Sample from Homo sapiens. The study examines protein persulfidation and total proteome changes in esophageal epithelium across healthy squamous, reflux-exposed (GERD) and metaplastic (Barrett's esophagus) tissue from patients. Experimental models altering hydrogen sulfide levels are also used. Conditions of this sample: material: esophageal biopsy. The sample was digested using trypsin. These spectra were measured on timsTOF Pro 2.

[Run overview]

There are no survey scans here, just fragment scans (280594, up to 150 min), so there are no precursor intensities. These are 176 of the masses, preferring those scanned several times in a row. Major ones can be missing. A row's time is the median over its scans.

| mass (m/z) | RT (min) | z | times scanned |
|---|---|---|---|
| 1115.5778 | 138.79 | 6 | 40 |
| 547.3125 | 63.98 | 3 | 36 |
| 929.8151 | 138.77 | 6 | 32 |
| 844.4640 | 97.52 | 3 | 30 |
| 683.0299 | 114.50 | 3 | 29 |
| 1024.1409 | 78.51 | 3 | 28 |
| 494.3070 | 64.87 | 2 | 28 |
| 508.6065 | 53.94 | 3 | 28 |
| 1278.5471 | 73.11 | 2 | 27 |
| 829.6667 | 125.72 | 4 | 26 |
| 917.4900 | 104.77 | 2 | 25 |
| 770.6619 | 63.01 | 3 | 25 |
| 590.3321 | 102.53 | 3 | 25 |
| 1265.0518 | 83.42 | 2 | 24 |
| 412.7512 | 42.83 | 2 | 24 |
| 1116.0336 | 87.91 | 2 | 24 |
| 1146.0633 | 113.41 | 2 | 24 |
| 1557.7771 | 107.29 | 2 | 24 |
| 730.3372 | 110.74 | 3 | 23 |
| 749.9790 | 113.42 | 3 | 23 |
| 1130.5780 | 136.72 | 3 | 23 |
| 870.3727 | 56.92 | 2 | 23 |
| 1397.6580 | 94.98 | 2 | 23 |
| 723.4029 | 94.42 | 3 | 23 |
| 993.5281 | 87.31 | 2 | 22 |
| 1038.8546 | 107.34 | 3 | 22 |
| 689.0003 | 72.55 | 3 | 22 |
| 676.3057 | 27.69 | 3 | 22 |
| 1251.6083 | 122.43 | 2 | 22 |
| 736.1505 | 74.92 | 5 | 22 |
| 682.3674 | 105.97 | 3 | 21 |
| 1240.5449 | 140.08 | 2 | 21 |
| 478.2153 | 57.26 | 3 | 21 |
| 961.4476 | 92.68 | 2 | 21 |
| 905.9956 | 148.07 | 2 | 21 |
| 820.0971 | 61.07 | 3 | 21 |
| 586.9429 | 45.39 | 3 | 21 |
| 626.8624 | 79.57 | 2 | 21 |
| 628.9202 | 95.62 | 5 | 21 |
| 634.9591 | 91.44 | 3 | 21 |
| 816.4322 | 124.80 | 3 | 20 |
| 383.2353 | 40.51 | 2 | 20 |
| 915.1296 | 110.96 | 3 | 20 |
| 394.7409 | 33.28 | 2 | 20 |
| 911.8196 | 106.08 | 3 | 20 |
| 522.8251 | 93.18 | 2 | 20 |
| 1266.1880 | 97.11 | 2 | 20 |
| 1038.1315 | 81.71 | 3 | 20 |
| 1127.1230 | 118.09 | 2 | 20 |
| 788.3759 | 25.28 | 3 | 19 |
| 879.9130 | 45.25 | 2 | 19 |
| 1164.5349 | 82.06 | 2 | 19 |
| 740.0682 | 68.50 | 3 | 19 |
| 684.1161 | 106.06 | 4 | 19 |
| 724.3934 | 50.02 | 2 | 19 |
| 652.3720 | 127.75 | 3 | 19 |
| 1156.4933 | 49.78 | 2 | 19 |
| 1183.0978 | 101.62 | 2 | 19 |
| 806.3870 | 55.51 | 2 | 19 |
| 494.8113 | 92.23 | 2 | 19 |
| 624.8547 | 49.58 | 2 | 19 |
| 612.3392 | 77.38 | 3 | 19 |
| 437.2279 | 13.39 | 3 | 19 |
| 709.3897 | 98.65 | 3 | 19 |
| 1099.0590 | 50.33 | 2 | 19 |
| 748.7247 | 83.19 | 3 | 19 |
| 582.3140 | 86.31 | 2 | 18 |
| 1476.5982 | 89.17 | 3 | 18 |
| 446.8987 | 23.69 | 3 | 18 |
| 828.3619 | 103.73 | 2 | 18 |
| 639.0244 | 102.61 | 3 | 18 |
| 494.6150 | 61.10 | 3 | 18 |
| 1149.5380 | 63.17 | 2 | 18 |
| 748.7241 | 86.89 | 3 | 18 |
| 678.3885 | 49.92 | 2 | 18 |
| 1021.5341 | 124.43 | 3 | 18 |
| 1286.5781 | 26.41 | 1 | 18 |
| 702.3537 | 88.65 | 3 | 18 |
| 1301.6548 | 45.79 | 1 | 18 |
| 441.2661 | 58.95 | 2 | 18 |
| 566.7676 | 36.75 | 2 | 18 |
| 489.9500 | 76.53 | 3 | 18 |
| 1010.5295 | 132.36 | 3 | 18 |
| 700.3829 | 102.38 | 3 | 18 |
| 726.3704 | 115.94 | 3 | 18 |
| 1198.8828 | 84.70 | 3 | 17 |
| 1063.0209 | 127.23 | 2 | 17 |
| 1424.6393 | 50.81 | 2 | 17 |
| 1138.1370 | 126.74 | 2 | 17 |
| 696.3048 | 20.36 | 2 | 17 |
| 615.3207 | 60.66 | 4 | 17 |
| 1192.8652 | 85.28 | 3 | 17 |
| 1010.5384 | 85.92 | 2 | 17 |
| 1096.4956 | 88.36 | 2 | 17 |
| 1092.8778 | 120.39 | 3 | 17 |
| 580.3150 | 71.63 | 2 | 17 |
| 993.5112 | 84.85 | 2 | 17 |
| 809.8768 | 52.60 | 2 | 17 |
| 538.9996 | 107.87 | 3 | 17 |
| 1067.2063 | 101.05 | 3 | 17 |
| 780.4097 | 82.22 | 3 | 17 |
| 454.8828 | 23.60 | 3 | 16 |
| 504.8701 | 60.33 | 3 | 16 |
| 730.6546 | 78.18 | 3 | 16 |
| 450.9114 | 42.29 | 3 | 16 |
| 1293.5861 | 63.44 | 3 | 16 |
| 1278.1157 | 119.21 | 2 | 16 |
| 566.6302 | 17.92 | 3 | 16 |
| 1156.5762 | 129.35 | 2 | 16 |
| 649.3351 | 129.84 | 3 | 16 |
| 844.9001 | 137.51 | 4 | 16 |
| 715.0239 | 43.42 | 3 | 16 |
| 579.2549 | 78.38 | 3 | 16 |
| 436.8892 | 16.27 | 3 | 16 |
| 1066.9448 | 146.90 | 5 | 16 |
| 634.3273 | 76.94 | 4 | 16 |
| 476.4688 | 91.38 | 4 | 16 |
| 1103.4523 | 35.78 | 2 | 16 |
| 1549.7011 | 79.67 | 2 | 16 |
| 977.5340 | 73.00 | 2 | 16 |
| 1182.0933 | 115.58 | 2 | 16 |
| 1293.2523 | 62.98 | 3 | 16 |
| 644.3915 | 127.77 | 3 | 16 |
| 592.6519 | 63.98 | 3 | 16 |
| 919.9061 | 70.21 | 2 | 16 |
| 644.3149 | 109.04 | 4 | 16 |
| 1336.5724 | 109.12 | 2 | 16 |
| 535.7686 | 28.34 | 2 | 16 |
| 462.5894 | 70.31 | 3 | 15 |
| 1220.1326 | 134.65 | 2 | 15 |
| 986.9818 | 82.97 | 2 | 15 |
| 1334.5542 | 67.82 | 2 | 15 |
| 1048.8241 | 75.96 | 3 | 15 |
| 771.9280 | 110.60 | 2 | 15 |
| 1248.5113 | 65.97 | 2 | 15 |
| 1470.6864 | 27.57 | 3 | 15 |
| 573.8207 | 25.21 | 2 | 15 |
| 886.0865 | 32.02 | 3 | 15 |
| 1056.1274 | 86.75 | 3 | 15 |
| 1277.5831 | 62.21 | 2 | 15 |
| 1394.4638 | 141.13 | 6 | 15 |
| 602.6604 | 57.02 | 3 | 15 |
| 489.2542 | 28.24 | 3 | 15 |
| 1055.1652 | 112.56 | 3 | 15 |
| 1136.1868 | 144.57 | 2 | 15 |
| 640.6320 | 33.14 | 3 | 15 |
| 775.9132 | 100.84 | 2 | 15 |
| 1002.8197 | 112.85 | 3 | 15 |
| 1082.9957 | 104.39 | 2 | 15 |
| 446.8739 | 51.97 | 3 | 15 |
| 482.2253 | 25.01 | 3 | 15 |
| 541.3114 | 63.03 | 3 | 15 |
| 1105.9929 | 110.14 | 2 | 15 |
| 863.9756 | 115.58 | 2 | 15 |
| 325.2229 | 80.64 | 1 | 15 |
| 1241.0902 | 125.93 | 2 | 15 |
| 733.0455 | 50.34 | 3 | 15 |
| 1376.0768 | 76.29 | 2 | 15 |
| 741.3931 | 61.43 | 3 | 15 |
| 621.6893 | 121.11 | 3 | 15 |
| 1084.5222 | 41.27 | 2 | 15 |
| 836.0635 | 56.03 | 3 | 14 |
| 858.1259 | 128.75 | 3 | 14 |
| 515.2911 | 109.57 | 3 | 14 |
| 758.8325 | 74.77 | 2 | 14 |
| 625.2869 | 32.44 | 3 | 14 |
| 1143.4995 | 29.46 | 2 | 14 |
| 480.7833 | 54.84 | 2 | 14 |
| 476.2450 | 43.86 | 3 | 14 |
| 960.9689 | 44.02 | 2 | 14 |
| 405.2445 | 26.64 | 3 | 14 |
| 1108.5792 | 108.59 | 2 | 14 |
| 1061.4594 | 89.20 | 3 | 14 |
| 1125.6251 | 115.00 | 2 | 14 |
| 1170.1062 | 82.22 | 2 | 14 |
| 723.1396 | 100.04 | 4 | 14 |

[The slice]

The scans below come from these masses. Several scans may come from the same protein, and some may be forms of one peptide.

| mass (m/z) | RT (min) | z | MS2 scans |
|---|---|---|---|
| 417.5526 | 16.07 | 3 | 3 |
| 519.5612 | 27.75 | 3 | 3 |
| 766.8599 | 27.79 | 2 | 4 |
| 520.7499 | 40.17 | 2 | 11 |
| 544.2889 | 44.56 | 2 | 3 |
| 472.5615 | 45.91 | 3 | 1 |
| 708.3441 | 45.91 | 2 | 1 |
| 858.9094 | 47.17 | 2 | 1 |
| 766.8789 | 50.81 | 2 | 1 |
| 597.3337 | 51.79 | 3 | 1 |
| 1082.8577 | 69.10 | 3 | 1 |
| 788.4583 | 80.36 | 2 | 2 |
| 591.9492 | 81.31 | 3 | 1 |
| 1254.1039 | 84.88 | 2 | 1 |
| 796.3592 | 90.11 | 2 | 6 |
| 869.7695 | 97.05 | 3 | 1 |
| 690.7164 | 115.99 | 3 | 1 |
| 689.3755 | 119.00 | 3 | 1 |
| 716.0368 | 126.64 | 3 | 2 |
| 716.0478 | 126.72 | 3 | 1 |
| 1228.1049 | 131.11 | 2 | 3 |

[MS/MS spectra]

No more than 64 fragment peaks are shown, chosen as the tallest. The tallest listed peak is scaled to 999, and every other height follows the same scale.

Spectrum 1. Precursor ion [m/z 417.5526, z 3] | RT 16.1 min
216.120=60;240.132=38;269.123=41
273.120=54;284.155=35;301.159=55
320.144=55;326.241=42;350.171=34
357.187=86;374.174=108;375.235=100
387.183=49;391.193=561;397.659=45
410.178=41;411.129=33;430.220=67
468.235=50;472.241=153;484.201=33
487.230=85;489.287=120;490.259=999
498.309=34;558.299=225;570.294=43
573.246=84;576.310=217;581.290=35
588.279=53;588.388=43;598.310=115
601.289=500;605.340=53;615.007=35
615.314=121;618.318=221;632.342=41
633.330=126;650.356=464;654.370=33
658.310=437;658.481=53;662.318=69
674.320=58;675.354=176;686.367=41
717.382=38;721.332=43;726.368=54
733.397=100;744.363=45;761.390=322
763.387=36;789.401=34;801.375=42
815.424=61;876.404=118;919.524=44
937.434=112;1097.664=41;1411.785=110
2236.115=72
Candidate: KFVGGSGQVSER
Match confidence: confident, 99%
Other possibilities: none close
Protein: Amine oxidase [flavin-containing] A (MAOA, P21397) (or a close relative)
Ion assignments: 273.120 -> SGQ internal, 374.174 -> y3-NH3, 375.235 -> b3, 391.193 -> y3, 472.241 -> y4-H2O, 489.287 -> b5, 490.259 -> y4, 558.299 -> b6-H2O, 576.310 -> b6, 601.289 -> y5-NH3, 605.340 -> a7, 615.314 -> b7-H2O, 618.318 -> y5, 633.330 -> b7, 658.310 -> y6-NH3, 675.354 -> y6, 733.397 -> a8, 744.363 -> b8-NH3, 761.390 -> b8, 801.375 -> y8-H2O, 876.404 -> y9

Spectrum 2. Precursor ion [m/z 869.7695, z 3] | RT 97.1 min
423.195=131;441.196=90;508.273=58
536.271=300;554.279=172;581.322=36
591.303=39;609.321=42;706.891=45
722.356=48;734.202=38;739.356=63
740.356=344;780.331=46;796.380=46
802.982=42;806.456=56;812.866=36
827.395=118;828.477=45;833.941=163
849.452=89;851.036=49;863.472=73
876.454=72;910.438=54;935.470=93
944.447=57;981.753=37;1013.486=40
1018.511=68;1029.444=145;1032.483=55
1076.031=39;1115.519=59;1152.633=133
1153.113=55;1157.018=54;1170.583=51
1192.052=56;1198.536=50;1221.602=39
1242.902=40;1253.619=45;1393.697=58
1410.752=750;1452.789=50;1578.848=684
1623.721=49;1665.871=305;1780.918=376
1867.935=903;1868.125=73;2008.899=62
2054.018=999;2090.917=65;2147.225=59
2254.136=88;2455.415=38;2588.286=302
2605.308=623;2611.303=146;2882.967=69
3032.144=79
Candidate: (pyro)-QLESLWSDSPAPPGPQAGPPSRPPR
Match confidence: fairly confident, 90%
Other possibilities: none close
Protein: RelA-associated inhibitor (PPP1R13L, Q8WUF5)
Ion assignments: 423.195 -> b4-H2O, 441.196 -> b4, 536.271 -> b5-H2O, 554.279 -> b5, 722.356 -> b6-H2O, 740.356 -> b6, 806.456 -> y7, 827.395 -> b7, 863.472 -> y8, 1018.511 -> y20-H2O++, 1029.444 -> b9, 1410.752 -> y14, 1578.848 -> y16, 1665.871 -> y17, 1780.918 -> y18, 1867.935 -> y19, 2054.018 -> y20, 2254.136 -> y22

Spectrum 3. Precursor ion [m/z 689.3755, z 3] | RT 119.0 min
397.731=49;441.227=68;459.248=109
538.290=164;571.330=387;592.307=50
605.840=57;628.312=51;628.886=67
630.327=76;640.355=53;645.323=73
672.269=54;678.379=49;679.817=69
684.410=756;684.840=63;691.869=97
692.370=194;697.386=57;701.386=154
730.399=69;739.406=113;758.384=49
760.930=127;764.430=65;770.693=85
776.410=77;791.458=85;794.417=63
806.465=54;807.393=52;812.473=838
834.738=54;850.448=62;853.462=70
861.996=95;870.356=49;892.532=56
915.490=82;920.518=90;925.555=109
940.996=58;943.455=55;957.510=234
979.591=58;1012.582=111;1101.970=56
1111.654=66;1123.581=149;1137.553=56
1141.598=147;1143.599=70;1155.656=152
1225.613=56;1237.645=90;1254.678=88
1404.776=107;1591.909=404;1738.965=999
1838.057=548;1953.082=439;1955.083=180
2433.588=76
Candidate: LDVFARPASPSLQLLPWR
Match confidence: fairly confident, 90%
Other possibilities: none close
Protein: RelA-associated inhibitor (PPP1R13L, Q8WUF5)
Ion assignments: 441.227 -> y3-NH3, 571.330 -> y4, 684.410 -> y5, 691.869 -> b13++, 739.406 -> b14-H2O++, 760.930 -> y13++, 812.473 -> y6, 853.462 -> b8-NH3, 925.555 -> y7, 957.510 -> b9, 1012.582 -> y8, 1123.581 -> b11-H2O, 1141.598 -> b11, 1237.645 -> b12-NH3, 1254.678 -> b12, 1591.909 -> y14, 1738.965 -> y15, 1838.057 -> y16, 1953.082 -> y17

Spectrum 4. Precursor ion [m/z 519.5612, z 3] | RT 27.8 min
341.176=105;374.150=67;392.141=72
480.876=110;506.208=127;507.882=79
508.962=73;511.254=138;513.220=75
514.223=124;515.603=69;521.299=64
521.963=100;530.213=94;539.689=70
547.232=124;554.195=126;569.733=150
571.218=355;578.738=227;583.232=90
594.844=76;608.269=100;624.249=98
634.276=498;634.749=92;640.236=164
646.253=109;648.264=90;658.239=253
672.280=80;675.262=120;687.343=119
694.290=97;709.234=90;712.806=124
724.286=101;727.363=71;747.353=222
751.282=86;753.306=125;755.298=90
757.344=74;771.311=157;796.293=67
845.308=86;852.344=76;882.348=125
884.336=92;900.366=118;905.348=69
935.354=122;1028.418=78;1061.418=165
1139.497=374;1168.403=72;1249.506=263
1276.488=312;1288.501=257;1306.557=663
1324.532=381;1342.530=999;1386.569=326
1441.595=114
Candidate: AVTEQGAELSNEER + an aluminium ion in place of three protons (+23.958 Da) (site open)
Match confidence: tentative, 40%
Other possibilities: none close
Protein: 14-3-3 protein theta (YWHAQ, P27348), if the peptide is right
Ion assignments: 506.208 -> y9-NH3++, 511.254 -> b5-H2O, 569.733 -> y10-H2O++, 578.738 -> y10++, 634.749 -> y11-NH3++, 640.236 -> y5-H2O, 658.239 -> y5, 753.306 -> y6-H2O, 771.311 -> y6, 882.348 -> y7-H2O, 900.366 -> y7, 1028.418 -> y9, 1386.569 -> y12

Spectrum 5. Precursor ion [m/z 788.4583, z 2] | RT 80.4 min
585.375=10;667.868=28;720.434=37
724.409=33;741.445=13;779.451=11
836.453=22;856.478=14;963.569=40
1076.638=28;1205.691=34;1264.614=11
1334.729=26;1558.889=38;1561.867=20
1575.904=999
Candidate: KIEEIKDFLLTAR
Match confidence: confident, 99%
Other possibilities: none close
Protein: Large ribosomal subunit protein eL38 (RPL38, P63173)
Ion assignments: 667.868 -> y11++, 720.434 -> y6, 724.409 -> y12++, 741.445 -> b6, 779.451 -> precursor-H2O++, 856.478 -> b7, 963.569 -> y8, 1076.638 -> y9, 1205.691 -> y10, 1334.729 -> y11, 1575.904 -> precursor

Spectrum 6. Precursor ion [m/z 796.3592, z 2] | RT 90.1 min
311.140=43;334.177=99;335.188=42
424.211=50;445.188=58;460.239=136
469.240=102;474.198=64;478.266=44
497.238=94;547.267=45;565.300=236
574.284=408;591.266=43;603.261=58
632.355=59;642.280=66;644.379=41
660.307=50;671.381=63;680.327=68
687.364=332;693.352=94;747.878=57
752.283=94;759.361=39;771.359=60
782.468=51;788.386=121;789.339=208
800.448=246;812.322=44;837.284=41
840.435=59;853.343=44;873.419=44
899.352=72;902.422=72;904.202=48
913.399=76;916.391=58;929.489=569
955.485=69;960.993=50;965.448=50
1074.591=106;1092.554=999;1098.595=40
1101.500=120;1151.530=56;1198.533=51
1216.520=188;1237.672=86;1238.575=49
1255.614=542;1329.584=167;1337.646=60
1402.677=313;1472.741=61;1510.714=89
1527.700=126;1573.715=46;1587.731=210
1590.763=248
Candidate: DFLDM(ox)NFQSLAM(ox)K
Match confidence: fairly confident, 90%
Other possibilities: none close
Protein: RelA-associated inhibitor (PPP1R13L, Q8WUF5)
Ion assignments: 478.266 -> y4, 565.300 -> y5, 693.352 -> y6, 752.283 -> b6, 840.435 -> y7, 899.352 -> b7, 1101.500 -> y9, 1198.533 -> y10-H2O, 1216.520 -> y10, 1329.584 -> y11

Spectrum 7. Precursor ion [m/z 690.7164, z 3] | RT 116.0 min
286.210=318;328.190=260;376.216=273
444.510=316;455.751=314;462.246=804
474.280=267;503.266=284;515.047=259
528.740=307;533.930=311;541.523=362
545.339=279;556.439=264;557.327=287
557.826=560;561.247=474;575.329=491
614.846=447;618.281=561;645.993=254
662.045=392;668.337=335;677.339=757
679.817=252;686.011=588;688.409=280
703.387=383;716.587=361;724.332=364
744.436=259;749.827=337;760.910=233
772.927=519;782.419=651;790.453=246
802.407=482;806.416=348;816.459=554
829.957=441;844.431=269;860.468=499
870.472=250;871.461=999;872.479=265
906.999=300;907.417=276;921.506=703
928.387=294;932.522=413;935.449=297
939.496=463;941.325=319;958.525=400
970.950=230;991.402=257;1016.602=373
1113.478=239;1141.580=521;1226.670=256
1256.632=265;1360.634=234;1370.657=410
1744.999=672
Candidate: LDVFARPASPSLQLLPW(kyn)R
Match confidence: fairly confident, 85%
Other possibilities: none close
Protein: RelA-associated inhibitor (PPP1R13L, Q8WUF5)
Ion assignments: 328.190 -> b3, 462.246 -> y3, 474.280 -> VFAR internal, 557.327 -> y9++, 575.329 -> y4, 688.409 -> y5, 782.419 -> b7-NH3, 816.459 -> y6, 870.472 -> b8, 921.506 -> y16++, 939.496 -> b9-H2O, 1016.602 -> y8, 1141.580 -> b11

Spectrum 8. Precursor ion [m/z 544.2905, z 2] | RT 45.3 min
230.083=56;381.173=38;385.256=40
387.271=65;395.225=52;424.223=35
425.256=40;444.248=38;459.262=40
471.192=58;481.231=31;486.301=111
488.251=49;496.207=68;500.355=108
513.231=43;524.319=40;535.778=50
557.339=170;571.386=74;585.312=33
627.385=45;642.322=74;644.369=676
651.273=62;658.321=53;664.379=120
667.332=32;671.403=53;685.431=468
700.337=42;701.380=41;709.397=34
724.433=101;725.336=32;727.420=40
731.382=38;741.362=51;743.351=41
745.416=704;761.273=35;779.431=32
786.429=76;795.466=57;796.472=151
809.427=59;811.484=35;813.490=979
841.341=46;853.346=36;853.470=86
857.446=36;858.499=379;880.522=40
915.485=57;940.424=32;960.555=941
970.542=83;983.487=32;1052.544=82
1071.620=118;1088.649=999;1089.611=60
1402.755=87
Candidate: DNLTSATLPR
Match confidence: confident, 99%
Other possibilities: none close
Protein: RelA-associated inhibitor (PPP1R13L, Q8WUF5)
Ion assignments: 385.256 -> y3, 486.301 -> y4, 513.231 -> b5-H2O, 535.778 -> precursor-NH3++, 557.339 -> y5, 644.369 -> y6, 745.416 -> y7, 858.499 -> y8

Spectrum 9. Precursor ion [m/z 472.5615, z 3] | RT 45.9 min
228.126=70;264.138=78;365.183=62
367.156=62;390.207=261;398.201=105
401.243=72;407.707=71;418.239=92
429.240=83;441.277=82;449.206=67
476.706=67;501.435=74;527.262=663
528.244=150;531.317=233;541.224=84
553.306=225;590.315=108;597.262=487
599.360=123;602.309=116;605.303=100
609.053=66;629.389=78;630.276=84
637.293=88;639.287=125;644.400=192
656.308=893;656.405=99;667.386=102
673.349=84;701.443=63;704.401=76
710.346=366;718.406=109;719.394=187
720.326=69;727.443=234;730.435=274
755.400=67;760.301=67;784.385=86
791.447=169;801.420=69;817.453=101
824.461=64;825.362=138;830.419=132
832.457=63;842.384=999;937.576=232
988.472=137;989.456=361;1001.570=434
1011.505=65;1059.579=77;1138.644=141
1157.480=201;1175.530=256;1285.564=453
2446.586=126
Candidate: LQNAFWEHGASR
Match confidence: fairly confident, 90%
Other possibilities: none close
Protein: RelA-associated inhibitor (PPP1R13L, Q8WUF5)
Ion assignments: 264.138 -> y5++, 390.207 -> y4, 527.262 -> y5, 639.287 -> y6-NH3, 656.308 -> y6, 825.362 -> y7-NH3, 842.384 -> y7, 989.456 -> y8, 1285.564 -> y11-NH3

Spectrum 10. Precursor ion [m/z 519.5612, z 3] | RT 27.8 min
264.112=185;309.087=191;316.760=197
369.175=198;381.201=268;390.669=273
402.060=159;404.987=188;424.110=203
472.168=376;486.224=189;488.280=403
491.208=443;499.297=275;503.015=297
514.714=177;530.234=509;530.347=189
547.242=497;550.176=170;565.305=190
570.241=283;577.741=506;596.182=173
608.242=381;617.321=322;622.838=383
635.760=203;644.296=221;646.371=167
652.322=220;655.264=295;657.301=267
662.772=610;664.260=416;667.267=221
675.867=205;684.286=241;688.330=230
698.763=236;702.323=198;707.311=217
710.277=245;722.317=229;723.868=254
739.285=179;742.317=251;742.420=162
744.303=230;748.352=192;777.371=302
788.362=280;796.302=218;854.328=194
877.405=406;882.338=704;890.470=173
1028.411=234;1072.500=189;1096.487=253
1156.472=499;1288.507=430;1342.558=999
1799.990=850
Candidate: no confident match

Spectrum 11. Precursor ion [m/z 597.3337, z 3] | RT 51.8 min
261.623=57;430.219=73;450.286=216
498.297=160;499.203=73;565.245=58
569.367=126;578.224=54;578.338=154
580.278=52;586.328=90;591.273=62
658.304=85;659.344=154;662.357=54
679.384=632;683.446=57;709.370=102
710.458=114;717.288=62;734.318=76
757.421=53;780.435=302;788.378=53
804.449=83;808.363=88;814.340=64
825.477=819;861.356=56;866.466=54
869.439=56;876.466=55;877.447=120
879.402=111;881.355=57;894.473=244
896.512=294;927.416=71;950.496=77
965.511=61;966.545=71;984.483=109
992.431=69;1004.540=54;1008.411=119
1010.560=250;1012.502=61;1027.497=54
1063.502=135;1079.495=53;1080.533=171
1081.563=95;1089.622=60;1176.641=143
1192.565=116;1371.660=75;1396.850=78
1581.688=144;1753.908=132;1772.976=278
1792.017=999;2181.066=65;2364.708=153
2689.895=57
Candidate: LREVVLDANTTQFKR
Match confidence: confident, 99%
Other possibilities: none close
Protein: 1-phosphatidylinositol 4,5-bisphosphate phosphodiesterase beta-3 (PLCB3, Q01970)
Ion assignments: 450.286 -> y3, 498.297 -> b4, 578.338 -> y4, 662.357 -> y5-NH3, 679.384 -> y5, 710.458 -> b6, 780.435 -> y6, 825.477 -> b7, 876.466 -> y7-H2O, 877.447 -> y7-NH3, 894.473 -> y7, 896.512 -> b8, 965.511 -> y8, 1010.560 -> b9, 1063.502 -> y9-NH3, 1080.533 -> y9

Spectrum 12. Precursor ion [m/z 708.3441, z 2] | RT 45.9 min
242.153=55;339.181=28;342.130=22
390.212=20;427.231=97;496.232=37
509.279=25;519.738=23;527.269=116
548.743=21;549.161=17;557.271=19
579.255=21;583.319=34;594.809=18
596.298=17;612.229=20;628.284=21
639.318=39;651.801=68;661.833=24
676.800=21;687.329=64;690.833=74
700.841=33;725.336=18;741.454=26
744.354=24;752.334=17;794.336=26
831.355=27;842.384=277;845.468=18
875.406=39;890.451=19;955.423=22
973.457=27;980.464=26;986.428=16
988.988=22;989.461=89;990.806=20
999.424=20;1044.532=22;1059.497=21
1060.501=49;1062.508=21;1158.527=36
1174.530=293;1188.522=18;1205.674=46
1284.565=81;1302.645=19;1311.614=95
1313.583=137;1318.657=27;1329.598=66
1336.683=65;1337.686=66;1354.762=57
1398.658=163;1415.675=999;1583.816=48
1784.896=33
Same neutral mass as scan 9, at another charge and at about the same time. The peaks in common include scan 9's y4, y5, y7 and y8.
Candidate: LQNAFWEHGASR
Match confidence: confident, 99%
Other possibilities: none close
Protein: RelA-associated inhibitor (PPP1R13L, Q8WUF5)
Ion assignments: 242.153 -> b2, 390.212 -> y4, 427.231 -> b4, 527.269 -> y5, 557.271 -> b5-NH3, 579.255 -> y10-NH3++, 651.801 -> y11++, 842.384 -> y7, 989.461 -> y8, 1060.501 -> y9, 1174.530 -> y10, 1284.565 -> y11-H2O

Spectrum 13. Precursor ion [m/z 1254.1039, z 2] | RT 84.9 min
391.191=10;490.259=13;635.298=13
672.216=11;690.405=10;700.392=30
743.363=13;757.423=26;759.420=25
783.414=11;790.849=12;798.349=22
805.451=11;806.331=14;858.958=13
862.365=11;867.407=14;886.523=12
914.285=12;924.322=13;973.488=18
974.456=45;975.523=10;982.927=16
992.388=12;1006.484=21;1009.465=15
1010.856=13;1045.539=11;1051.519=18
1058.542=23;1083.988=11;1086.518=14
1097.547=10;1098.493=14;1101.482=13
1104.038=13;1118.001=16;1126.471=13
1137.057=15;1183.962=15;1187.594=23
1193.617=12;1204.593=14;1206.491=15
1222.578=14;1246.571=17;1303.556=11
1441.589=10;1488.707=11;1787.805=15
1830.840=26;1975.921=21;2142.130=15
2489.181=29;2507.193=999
Candidate: SM(ox)ADVLGDGGNSSLTISEGPIVSER
Match confidence: fairly confident, 90%
Other possibilities: none close
Protein: Protein ELYS (AHCTF1, Q8WYP5)
Ion assignments: 391.191 -> y3, 490.259 -> y4, 700.392 -> y6, 757.423 -> y7, 862.365 -> b9, 973.488 -> y9, 1137.057 -> y23++

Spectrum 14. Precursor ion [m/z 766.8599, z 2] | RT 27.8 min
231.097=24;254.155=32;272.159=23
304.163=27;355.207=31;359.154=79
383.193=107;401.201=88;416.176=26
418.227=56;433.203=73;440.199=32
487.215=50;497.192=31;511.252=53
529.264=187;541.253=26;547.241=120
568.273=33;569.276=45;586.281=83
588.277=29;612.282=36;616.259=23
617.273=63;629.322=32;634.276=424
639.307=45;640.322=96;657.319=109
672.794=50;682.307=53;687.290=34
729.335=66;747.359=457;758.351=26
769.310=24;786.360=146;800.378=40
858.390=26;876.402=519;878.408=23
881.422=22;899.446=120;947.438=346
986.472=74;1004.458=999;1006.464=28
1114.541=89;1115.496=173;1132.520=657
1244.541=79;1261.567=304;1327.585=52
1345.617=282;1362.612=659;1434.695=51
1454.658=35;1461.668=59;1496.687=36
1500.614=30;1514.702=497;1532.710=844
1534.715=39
Candidate: AVTEQGAELSNEER
Match confidence: confident, 99%
Other possibilities: none close
Protein: 14-3-3 protein theta (YWHAQ, P27348)
Ion assignments: 231.097 -> TE internal, 272.159 -> b3, 304.163 -> y2, 359.154 -> TEQ internal, 383.193 -> b4-H2O, 401.201 -> b4, 416.176 -> y3-NH3, 433.203 -> y3, 511.252 -> b5-H2O, 529.264 -> b5, 547.241 -> y4, 568.273 -> b6-H2O, 586.281 -> b6, 616.259 -> y5-H2O, 629.322 -> a7, 634.276 -> y5, 639.307 -> b7-H2O, 657.319 -> b7, 672.794 -> y12-H2O++, 747.359 -> y6, 758.351 -> precursor-NH3++, 786.360 -> b8, 858.390 -> y7-H2O, 876.402 -> y7, 881.422 -> b9-H2O, 899.446 -> b9, 947.438 -> y8, 986.472 -> b10, 1004.458 -> y9, 1115.496 -> y10-NH3, 1132.520 -> y10, 1244.541 -> y11-NH3, 1261.567 -> y11, 1362.612 -> y12, 1461.668 -> y13, 1532.710 -> precursor

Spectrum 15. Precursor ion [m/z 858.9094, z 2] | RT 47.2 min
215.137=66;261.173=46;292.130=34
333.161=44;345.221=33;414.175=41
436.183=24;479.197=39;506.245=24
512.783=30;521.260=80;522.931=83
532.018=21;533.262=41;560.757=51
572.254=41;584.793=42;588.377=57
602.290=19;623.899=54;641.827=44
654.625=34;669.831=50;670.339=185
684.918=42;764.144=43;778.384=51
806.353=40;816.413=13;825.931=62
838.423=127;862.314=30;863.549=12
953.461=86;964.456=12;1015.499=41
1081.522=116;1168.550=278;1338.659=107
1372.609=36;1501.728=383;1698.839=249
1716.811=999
Candidate: GSAYGLSGADSYKDAVR
Match confidence: fairly confident, 90%
Other possibilities: none close
Protein: RNA-binding protein 5 (RBM5, P52756)
Ion assignments: 292.130 -> AYG internal, 345.221 -> y3, 436.183 -> b5, 584.793 -> y11++, 669.831 -> y13++, 778.384 -> y15-NH3++, 953.461 -> y8, 1081.522 -> y10, 1168.550 -> y11, 1338.659 -> y13, 1372.609 -> b14, 1501.728 -> y14, 1716.811 -> precursor

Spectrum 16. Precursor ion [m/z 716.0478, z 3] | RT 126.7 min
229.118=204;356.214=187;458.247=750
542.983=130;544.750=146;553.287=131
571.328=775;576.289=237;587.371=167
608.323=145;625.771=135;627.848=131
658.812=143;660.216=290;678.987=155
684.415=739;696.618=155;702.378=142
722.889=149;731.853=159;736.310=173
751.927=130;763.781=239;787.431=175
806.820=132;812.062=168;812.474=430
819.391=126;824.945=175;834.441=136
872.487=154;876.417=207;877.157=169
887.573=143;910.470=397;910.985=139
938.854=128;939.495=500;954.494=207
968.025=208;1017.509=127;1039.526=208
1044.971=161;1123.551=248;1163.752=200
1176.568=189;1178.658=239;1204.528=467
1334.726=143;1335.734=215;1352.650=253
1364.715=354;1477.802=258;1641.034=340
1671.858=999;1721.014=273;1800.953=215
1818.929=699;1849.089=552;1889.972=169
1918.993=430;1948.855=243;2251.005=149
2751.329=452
Relative to scan 3, the neutral mass is about 80.02 Da heavier. The peaks in common include scan 3's y4, y5 and y6.
Candidate: LDVFARPAS(ph)PSLQLLPWR
Match confidence: leaning, 80%
Other possibilities: LDVFARPASPS(ph)LQLLPWR [doubtful, 10%]
Protein: RelA-associated inhibitor (PPP1R13L, Q8WUF5)
Ion assignments, assuming the first: 229.118 -> b2, 458.247 -> y3, 571.328 -> y4, 658.812 -> b12-H2O++, 684.415 -> y5, 731.853 -> b13++, 751.927 -> y13-H3PO4++, 812.474 -> y6, 939.495 -> b9-H3PO4, 968.025 -> y17-H3PO4++, 1178.658 -> y10-H3PO4, 1204.528 -> b11-NH3, 1364.715 -> b13-H3PO4, 1477.802 -> b14-H3PO4, 1671.858 -> y14, 1818.929 -> y15

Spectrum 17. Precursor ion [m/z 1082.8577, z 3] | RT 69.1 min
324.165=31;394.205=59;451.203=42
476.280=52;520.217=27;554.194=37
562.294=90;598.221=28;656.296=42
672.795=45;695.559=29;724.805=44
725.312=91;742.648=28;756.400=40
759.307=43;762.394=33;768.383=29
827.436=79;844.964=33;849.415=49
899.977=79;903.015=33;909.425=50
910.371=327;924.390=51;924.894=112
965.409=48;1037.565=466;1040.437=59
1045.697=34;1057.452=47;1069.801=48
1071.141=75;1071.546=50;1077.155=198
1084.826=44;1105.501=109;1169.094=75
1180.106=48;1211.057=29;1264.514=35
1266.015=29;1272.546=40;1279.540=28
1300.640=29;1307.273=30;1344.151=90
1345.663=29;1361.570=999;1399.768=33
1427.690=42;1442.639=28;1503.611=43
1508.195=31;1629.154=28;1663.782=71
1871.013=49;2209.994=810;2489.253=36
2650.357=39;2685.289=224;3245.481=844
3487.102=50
Candidate: AGPPAPAPPAPIPPPAPSQSSPPEQPQSM(ox)EM(ox)R
Match confidence: fairly confident, 90%
Other possibilities: none close
Protein: RelA-associated inhibitor (PPP1R13L, Q8WUF5)
Ion assignments: 394.205 -> b5, 476.280 -> PPAPI internal, 562.294 -> b7, 598.221 -> y4, 724.805 -> y12++, 756.400 -> b9, 759.307 -> y13-H2O++, 827.436 -> b10, 910.371 -> y7, 924.390 -> y16++, 1037.565 -> b12, 1077.155 -> precursor-NH3+++, 1105.501 -> y20++, 1264.514 -> y10, 1361.570 -> y11, 1399.768 -> b16, 2209.994 -> y20, 2685.289 -> y25

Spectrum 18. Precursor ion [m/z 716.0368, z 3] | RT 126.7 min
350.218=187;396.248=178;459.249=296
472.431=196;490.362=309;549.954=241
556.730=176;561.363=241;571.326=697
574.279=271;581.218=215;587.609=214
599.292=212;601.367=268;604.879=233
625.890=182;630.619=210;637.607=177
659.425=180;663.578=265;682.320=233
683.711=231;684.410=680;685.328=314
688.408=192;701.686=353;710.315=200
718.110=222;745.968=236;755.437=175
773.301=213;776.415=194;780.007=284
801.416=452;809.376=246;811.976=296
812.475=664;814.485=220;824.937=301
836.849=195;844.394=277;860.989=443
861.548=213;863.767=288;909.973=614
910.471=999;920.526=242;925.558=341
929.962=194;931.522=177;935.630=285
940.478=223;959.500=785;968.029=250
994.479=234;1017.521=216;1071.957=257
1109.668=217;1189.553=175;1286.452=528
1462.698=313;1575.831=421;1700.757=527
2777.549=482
Relative to scan 3, the neutral mass is about 79.98 Da heavier. Recurring here: scan 3's y4, y5, y6 and y7.
Candidate: LDVFARPAS(ph)PSLQLLPWR
Match confidence: leaning, 65%
Other possibilities: LDVFARPASPS(ph)LQLLPWR [doubtful, 15%]
Protein: RelA-associated inhibitor (PPP1R13L, Q8WUF5), if the peptide is right
Ion assignments, assuming the first: 571.326 -> y4, 684.410 -> y5, 812.475 -> y6, 860.989 -> y15-H3PO4++, 909.973 -> y15++, 910.471 -> y15++ isotope, 925.558 -> y7, 959.500 -> y16++, 968.029 -> y17-H3PO4++, 1462.698 -> b13

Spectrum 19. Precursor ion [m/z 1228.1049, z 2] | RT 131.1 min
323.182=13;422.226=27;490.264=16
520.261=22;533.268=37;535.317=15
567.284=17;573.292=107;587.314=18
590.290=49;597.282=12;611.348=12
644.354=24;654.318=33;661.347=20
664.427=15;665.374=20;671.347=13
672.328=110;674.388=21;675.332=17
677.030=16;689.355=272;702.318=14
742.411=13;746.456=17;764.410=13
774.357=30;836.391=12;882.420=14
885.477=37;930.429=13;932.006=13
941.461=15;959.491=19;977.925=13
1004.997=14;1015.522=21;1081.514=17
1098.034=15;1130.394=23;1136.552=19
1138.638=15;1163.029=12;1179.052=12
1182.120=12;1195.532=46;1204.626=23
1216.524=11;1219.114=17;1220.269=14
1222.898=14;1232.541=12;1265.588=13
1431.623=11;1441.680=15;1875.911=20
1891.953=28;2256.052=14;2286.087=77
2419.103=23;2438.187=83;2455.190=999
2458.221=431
Candidate: AVTNFGVPVEVFDSEEAEIFQK
Match confidence: fairly confident, 90%
Other possibilities: none close
Protein: Bromodomain-containing protein 7 (BRD7, Q9NPI1)
Ion assignments: 533.268 -> b5, 535.317 -> y4, 590.290 -> b6, 671.347 -> b7-H2O, 672.328 -> b7-NH3, 689.355 -> b7, 885.477 -> b9, 1195.532 -> y10, 1441.680 -> y12, 2455.190 -> precursor

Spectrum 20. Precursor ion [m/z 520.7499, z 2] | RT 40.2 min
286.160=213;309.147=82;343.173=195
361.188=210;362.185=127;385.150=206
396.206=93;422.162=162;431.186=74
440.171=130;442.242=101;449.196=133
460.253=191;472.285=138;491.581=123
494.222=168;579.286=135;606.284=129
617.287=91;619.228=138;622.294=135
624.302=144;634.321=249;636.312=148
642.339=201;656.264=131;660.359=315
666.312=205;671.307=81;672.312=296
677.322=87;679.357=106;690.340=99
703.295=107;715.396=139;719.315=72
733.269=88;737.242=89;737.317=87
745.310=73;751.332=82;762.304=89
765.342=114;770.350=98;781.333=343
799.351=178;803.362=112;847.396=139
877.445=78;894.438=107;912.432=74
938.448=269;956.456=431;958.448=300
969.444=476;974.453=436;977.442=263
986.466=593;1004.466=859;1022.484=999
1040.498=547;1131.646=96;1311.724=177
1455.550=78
Candidate: none found

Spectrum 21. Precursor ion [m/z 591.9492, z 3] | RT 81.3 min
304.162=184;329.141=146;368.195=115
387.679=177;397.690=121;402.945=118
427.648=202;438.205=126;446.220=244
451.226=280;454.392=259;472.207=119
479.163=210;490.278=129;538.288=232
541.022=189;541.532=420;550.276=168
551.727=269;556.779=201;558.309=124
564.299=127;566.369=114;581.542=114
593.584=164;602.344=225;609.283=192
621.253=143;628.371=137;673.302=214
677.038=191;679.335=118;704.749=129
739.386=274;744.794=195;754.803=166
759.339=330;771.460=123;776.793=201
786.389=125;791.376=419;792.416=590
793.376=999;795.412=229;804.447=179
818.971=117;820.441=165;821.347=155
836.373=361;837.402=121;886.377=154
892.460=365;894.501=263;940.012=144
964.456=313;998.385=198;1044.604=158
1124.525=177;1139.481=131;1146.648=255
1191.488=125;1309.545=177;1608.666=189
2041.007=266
Candidate: AMGIM(ox)NSFLNDIFER
Match confidence: tentative, 55%
Other possibilities: AM(ox)GIMNSFLNDIFER [doubtful, 35%]
Protein: Putative histone H2B type 2-C (H2BC20P, Q6DN03) (or a close relative)
Ion assignments, assuming the first: 304.162 -> y2, 451.226 -> y3, 679.335 -> y5, 793.376 -> y6

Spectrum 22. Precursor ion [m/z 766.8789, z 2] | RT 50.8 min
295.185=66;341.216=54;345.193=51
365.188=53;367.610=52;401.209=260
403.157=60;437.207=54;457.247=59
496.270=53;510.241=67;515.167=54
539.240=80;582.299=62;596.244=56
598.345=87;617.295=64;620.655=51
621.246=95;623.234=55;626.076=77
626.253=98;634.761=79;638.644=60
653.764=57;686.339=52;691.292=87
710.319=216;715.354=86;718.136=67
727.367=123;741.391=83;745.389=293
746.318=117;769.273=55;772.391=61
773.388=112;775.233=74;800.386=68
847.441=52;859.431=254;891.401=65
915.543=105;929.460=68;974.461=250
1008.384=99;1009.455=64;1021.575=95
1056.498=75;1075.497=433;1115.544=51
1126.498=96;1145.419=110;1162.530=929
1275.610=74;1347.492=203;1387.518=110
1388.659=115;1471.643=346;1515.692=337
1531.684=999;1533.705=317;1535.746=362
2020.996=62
Candidate: GSLISTDSGNSLPER
Match confidence: confident, 99%
Other possibilities: none close
Protein: Dedicator of cytokinesis protein 9 (DOCK9, Q9BZ29)
Ion assignments: 401.209 -> y3, 686.339 -> y13-NH3++, 772.391 -> y7, 859.431 -> y8, 974.461 -> y9, 1075.497 -> y10, 1162.530 -> y11, 1275.610 -> y12

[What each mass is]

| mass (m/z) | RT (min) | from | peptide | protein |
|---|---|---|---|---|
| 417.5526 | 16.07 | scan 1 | KFVGGSGQVSER | MAOA (or a close relative) |
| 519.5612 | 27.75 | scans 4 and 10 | AVTEQGAELSNEER plus an aluminium ion in place of three protons (+23.958 Da), site not determined (only a guess) | YWHAQ, if the peptide is right |
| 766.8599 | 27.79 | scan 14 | AVTEQGAELSNEER | YWHAQ |
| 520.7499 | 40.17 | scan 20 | not assigned | - |
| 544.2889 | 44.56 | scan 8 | DNLTSATLPR | PPP1R13L |
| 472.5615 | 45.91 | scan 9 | LQNAFWEHGASR | PPP1R13L |
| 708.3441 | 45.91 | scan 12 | LQNAFWEHGASR | PPP1R13L |
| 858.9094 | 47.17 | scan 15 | GSAYGLSGADSYKDAVR | RBM5 |
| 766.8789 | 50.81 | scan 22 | GSLISTDSGNSLPER | DOCK9 |
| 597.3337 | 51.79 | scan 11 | LREVVLDANTTQFKR | PLCB3 |
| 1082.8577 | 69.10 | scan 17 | AGPPAPAPPAPIPPPAPSQSSPPEQPQSM(ox)EM(ox)R | PPP1R13L |
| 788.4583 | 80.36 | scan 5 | KIEEIKDFLLTAR | RPL38 |
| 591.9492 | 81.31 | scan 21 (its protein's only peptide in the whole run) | AMGIM(ox)NSFLNDIFER (site uncertain) | H2BC20P (or a close relative) (rests on one peptide) |
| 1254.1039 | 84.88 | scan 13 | SM(ox)ADVLGDGGNSSLTISEGPIVSER | AHCTF1 |
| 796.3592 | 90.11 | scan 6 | DFLDM(ox)NFQSLAM(ox)K | PPP1R13L |
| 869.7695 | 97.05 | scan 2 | (pyro)-QLESLWSDSPAPPGPQAGPPSRPPR | PPP1R13L |
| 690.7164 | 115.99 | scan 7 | LDVFARPASPSLQLLPW(kyn)R | PPP1R13L |
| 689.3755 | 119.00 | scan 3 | LDVFARPASPSLQLLPWR | PPP1R13L |
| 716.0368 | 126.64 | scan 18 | LDVFARPAS(ph)PSLQLLPWR (uncertain) | PPP1R13L, if the peptide is right |
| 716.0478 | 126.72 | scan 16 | LDVFARPAS(ph)PSLQLLPWR (site uncertain) | PPP1R13L |
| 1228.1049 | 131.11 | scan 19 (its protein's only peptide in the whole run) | AVTNFGVPVEVFDSEEAEIFQK | BRD7 (rests on one peptide) |

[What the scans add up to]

- Scans 2, 3, 6, 7, 8, 9, 12, 16 and 17: 6 peptides of RelA-associated inhibitor (PPP1R13L, Q8WUF5). These scans cover residues 11-23, 45-69, 272-289, 302-311, 378-389 and 577-608 of its 828 residues. Scan 18 may belong here too.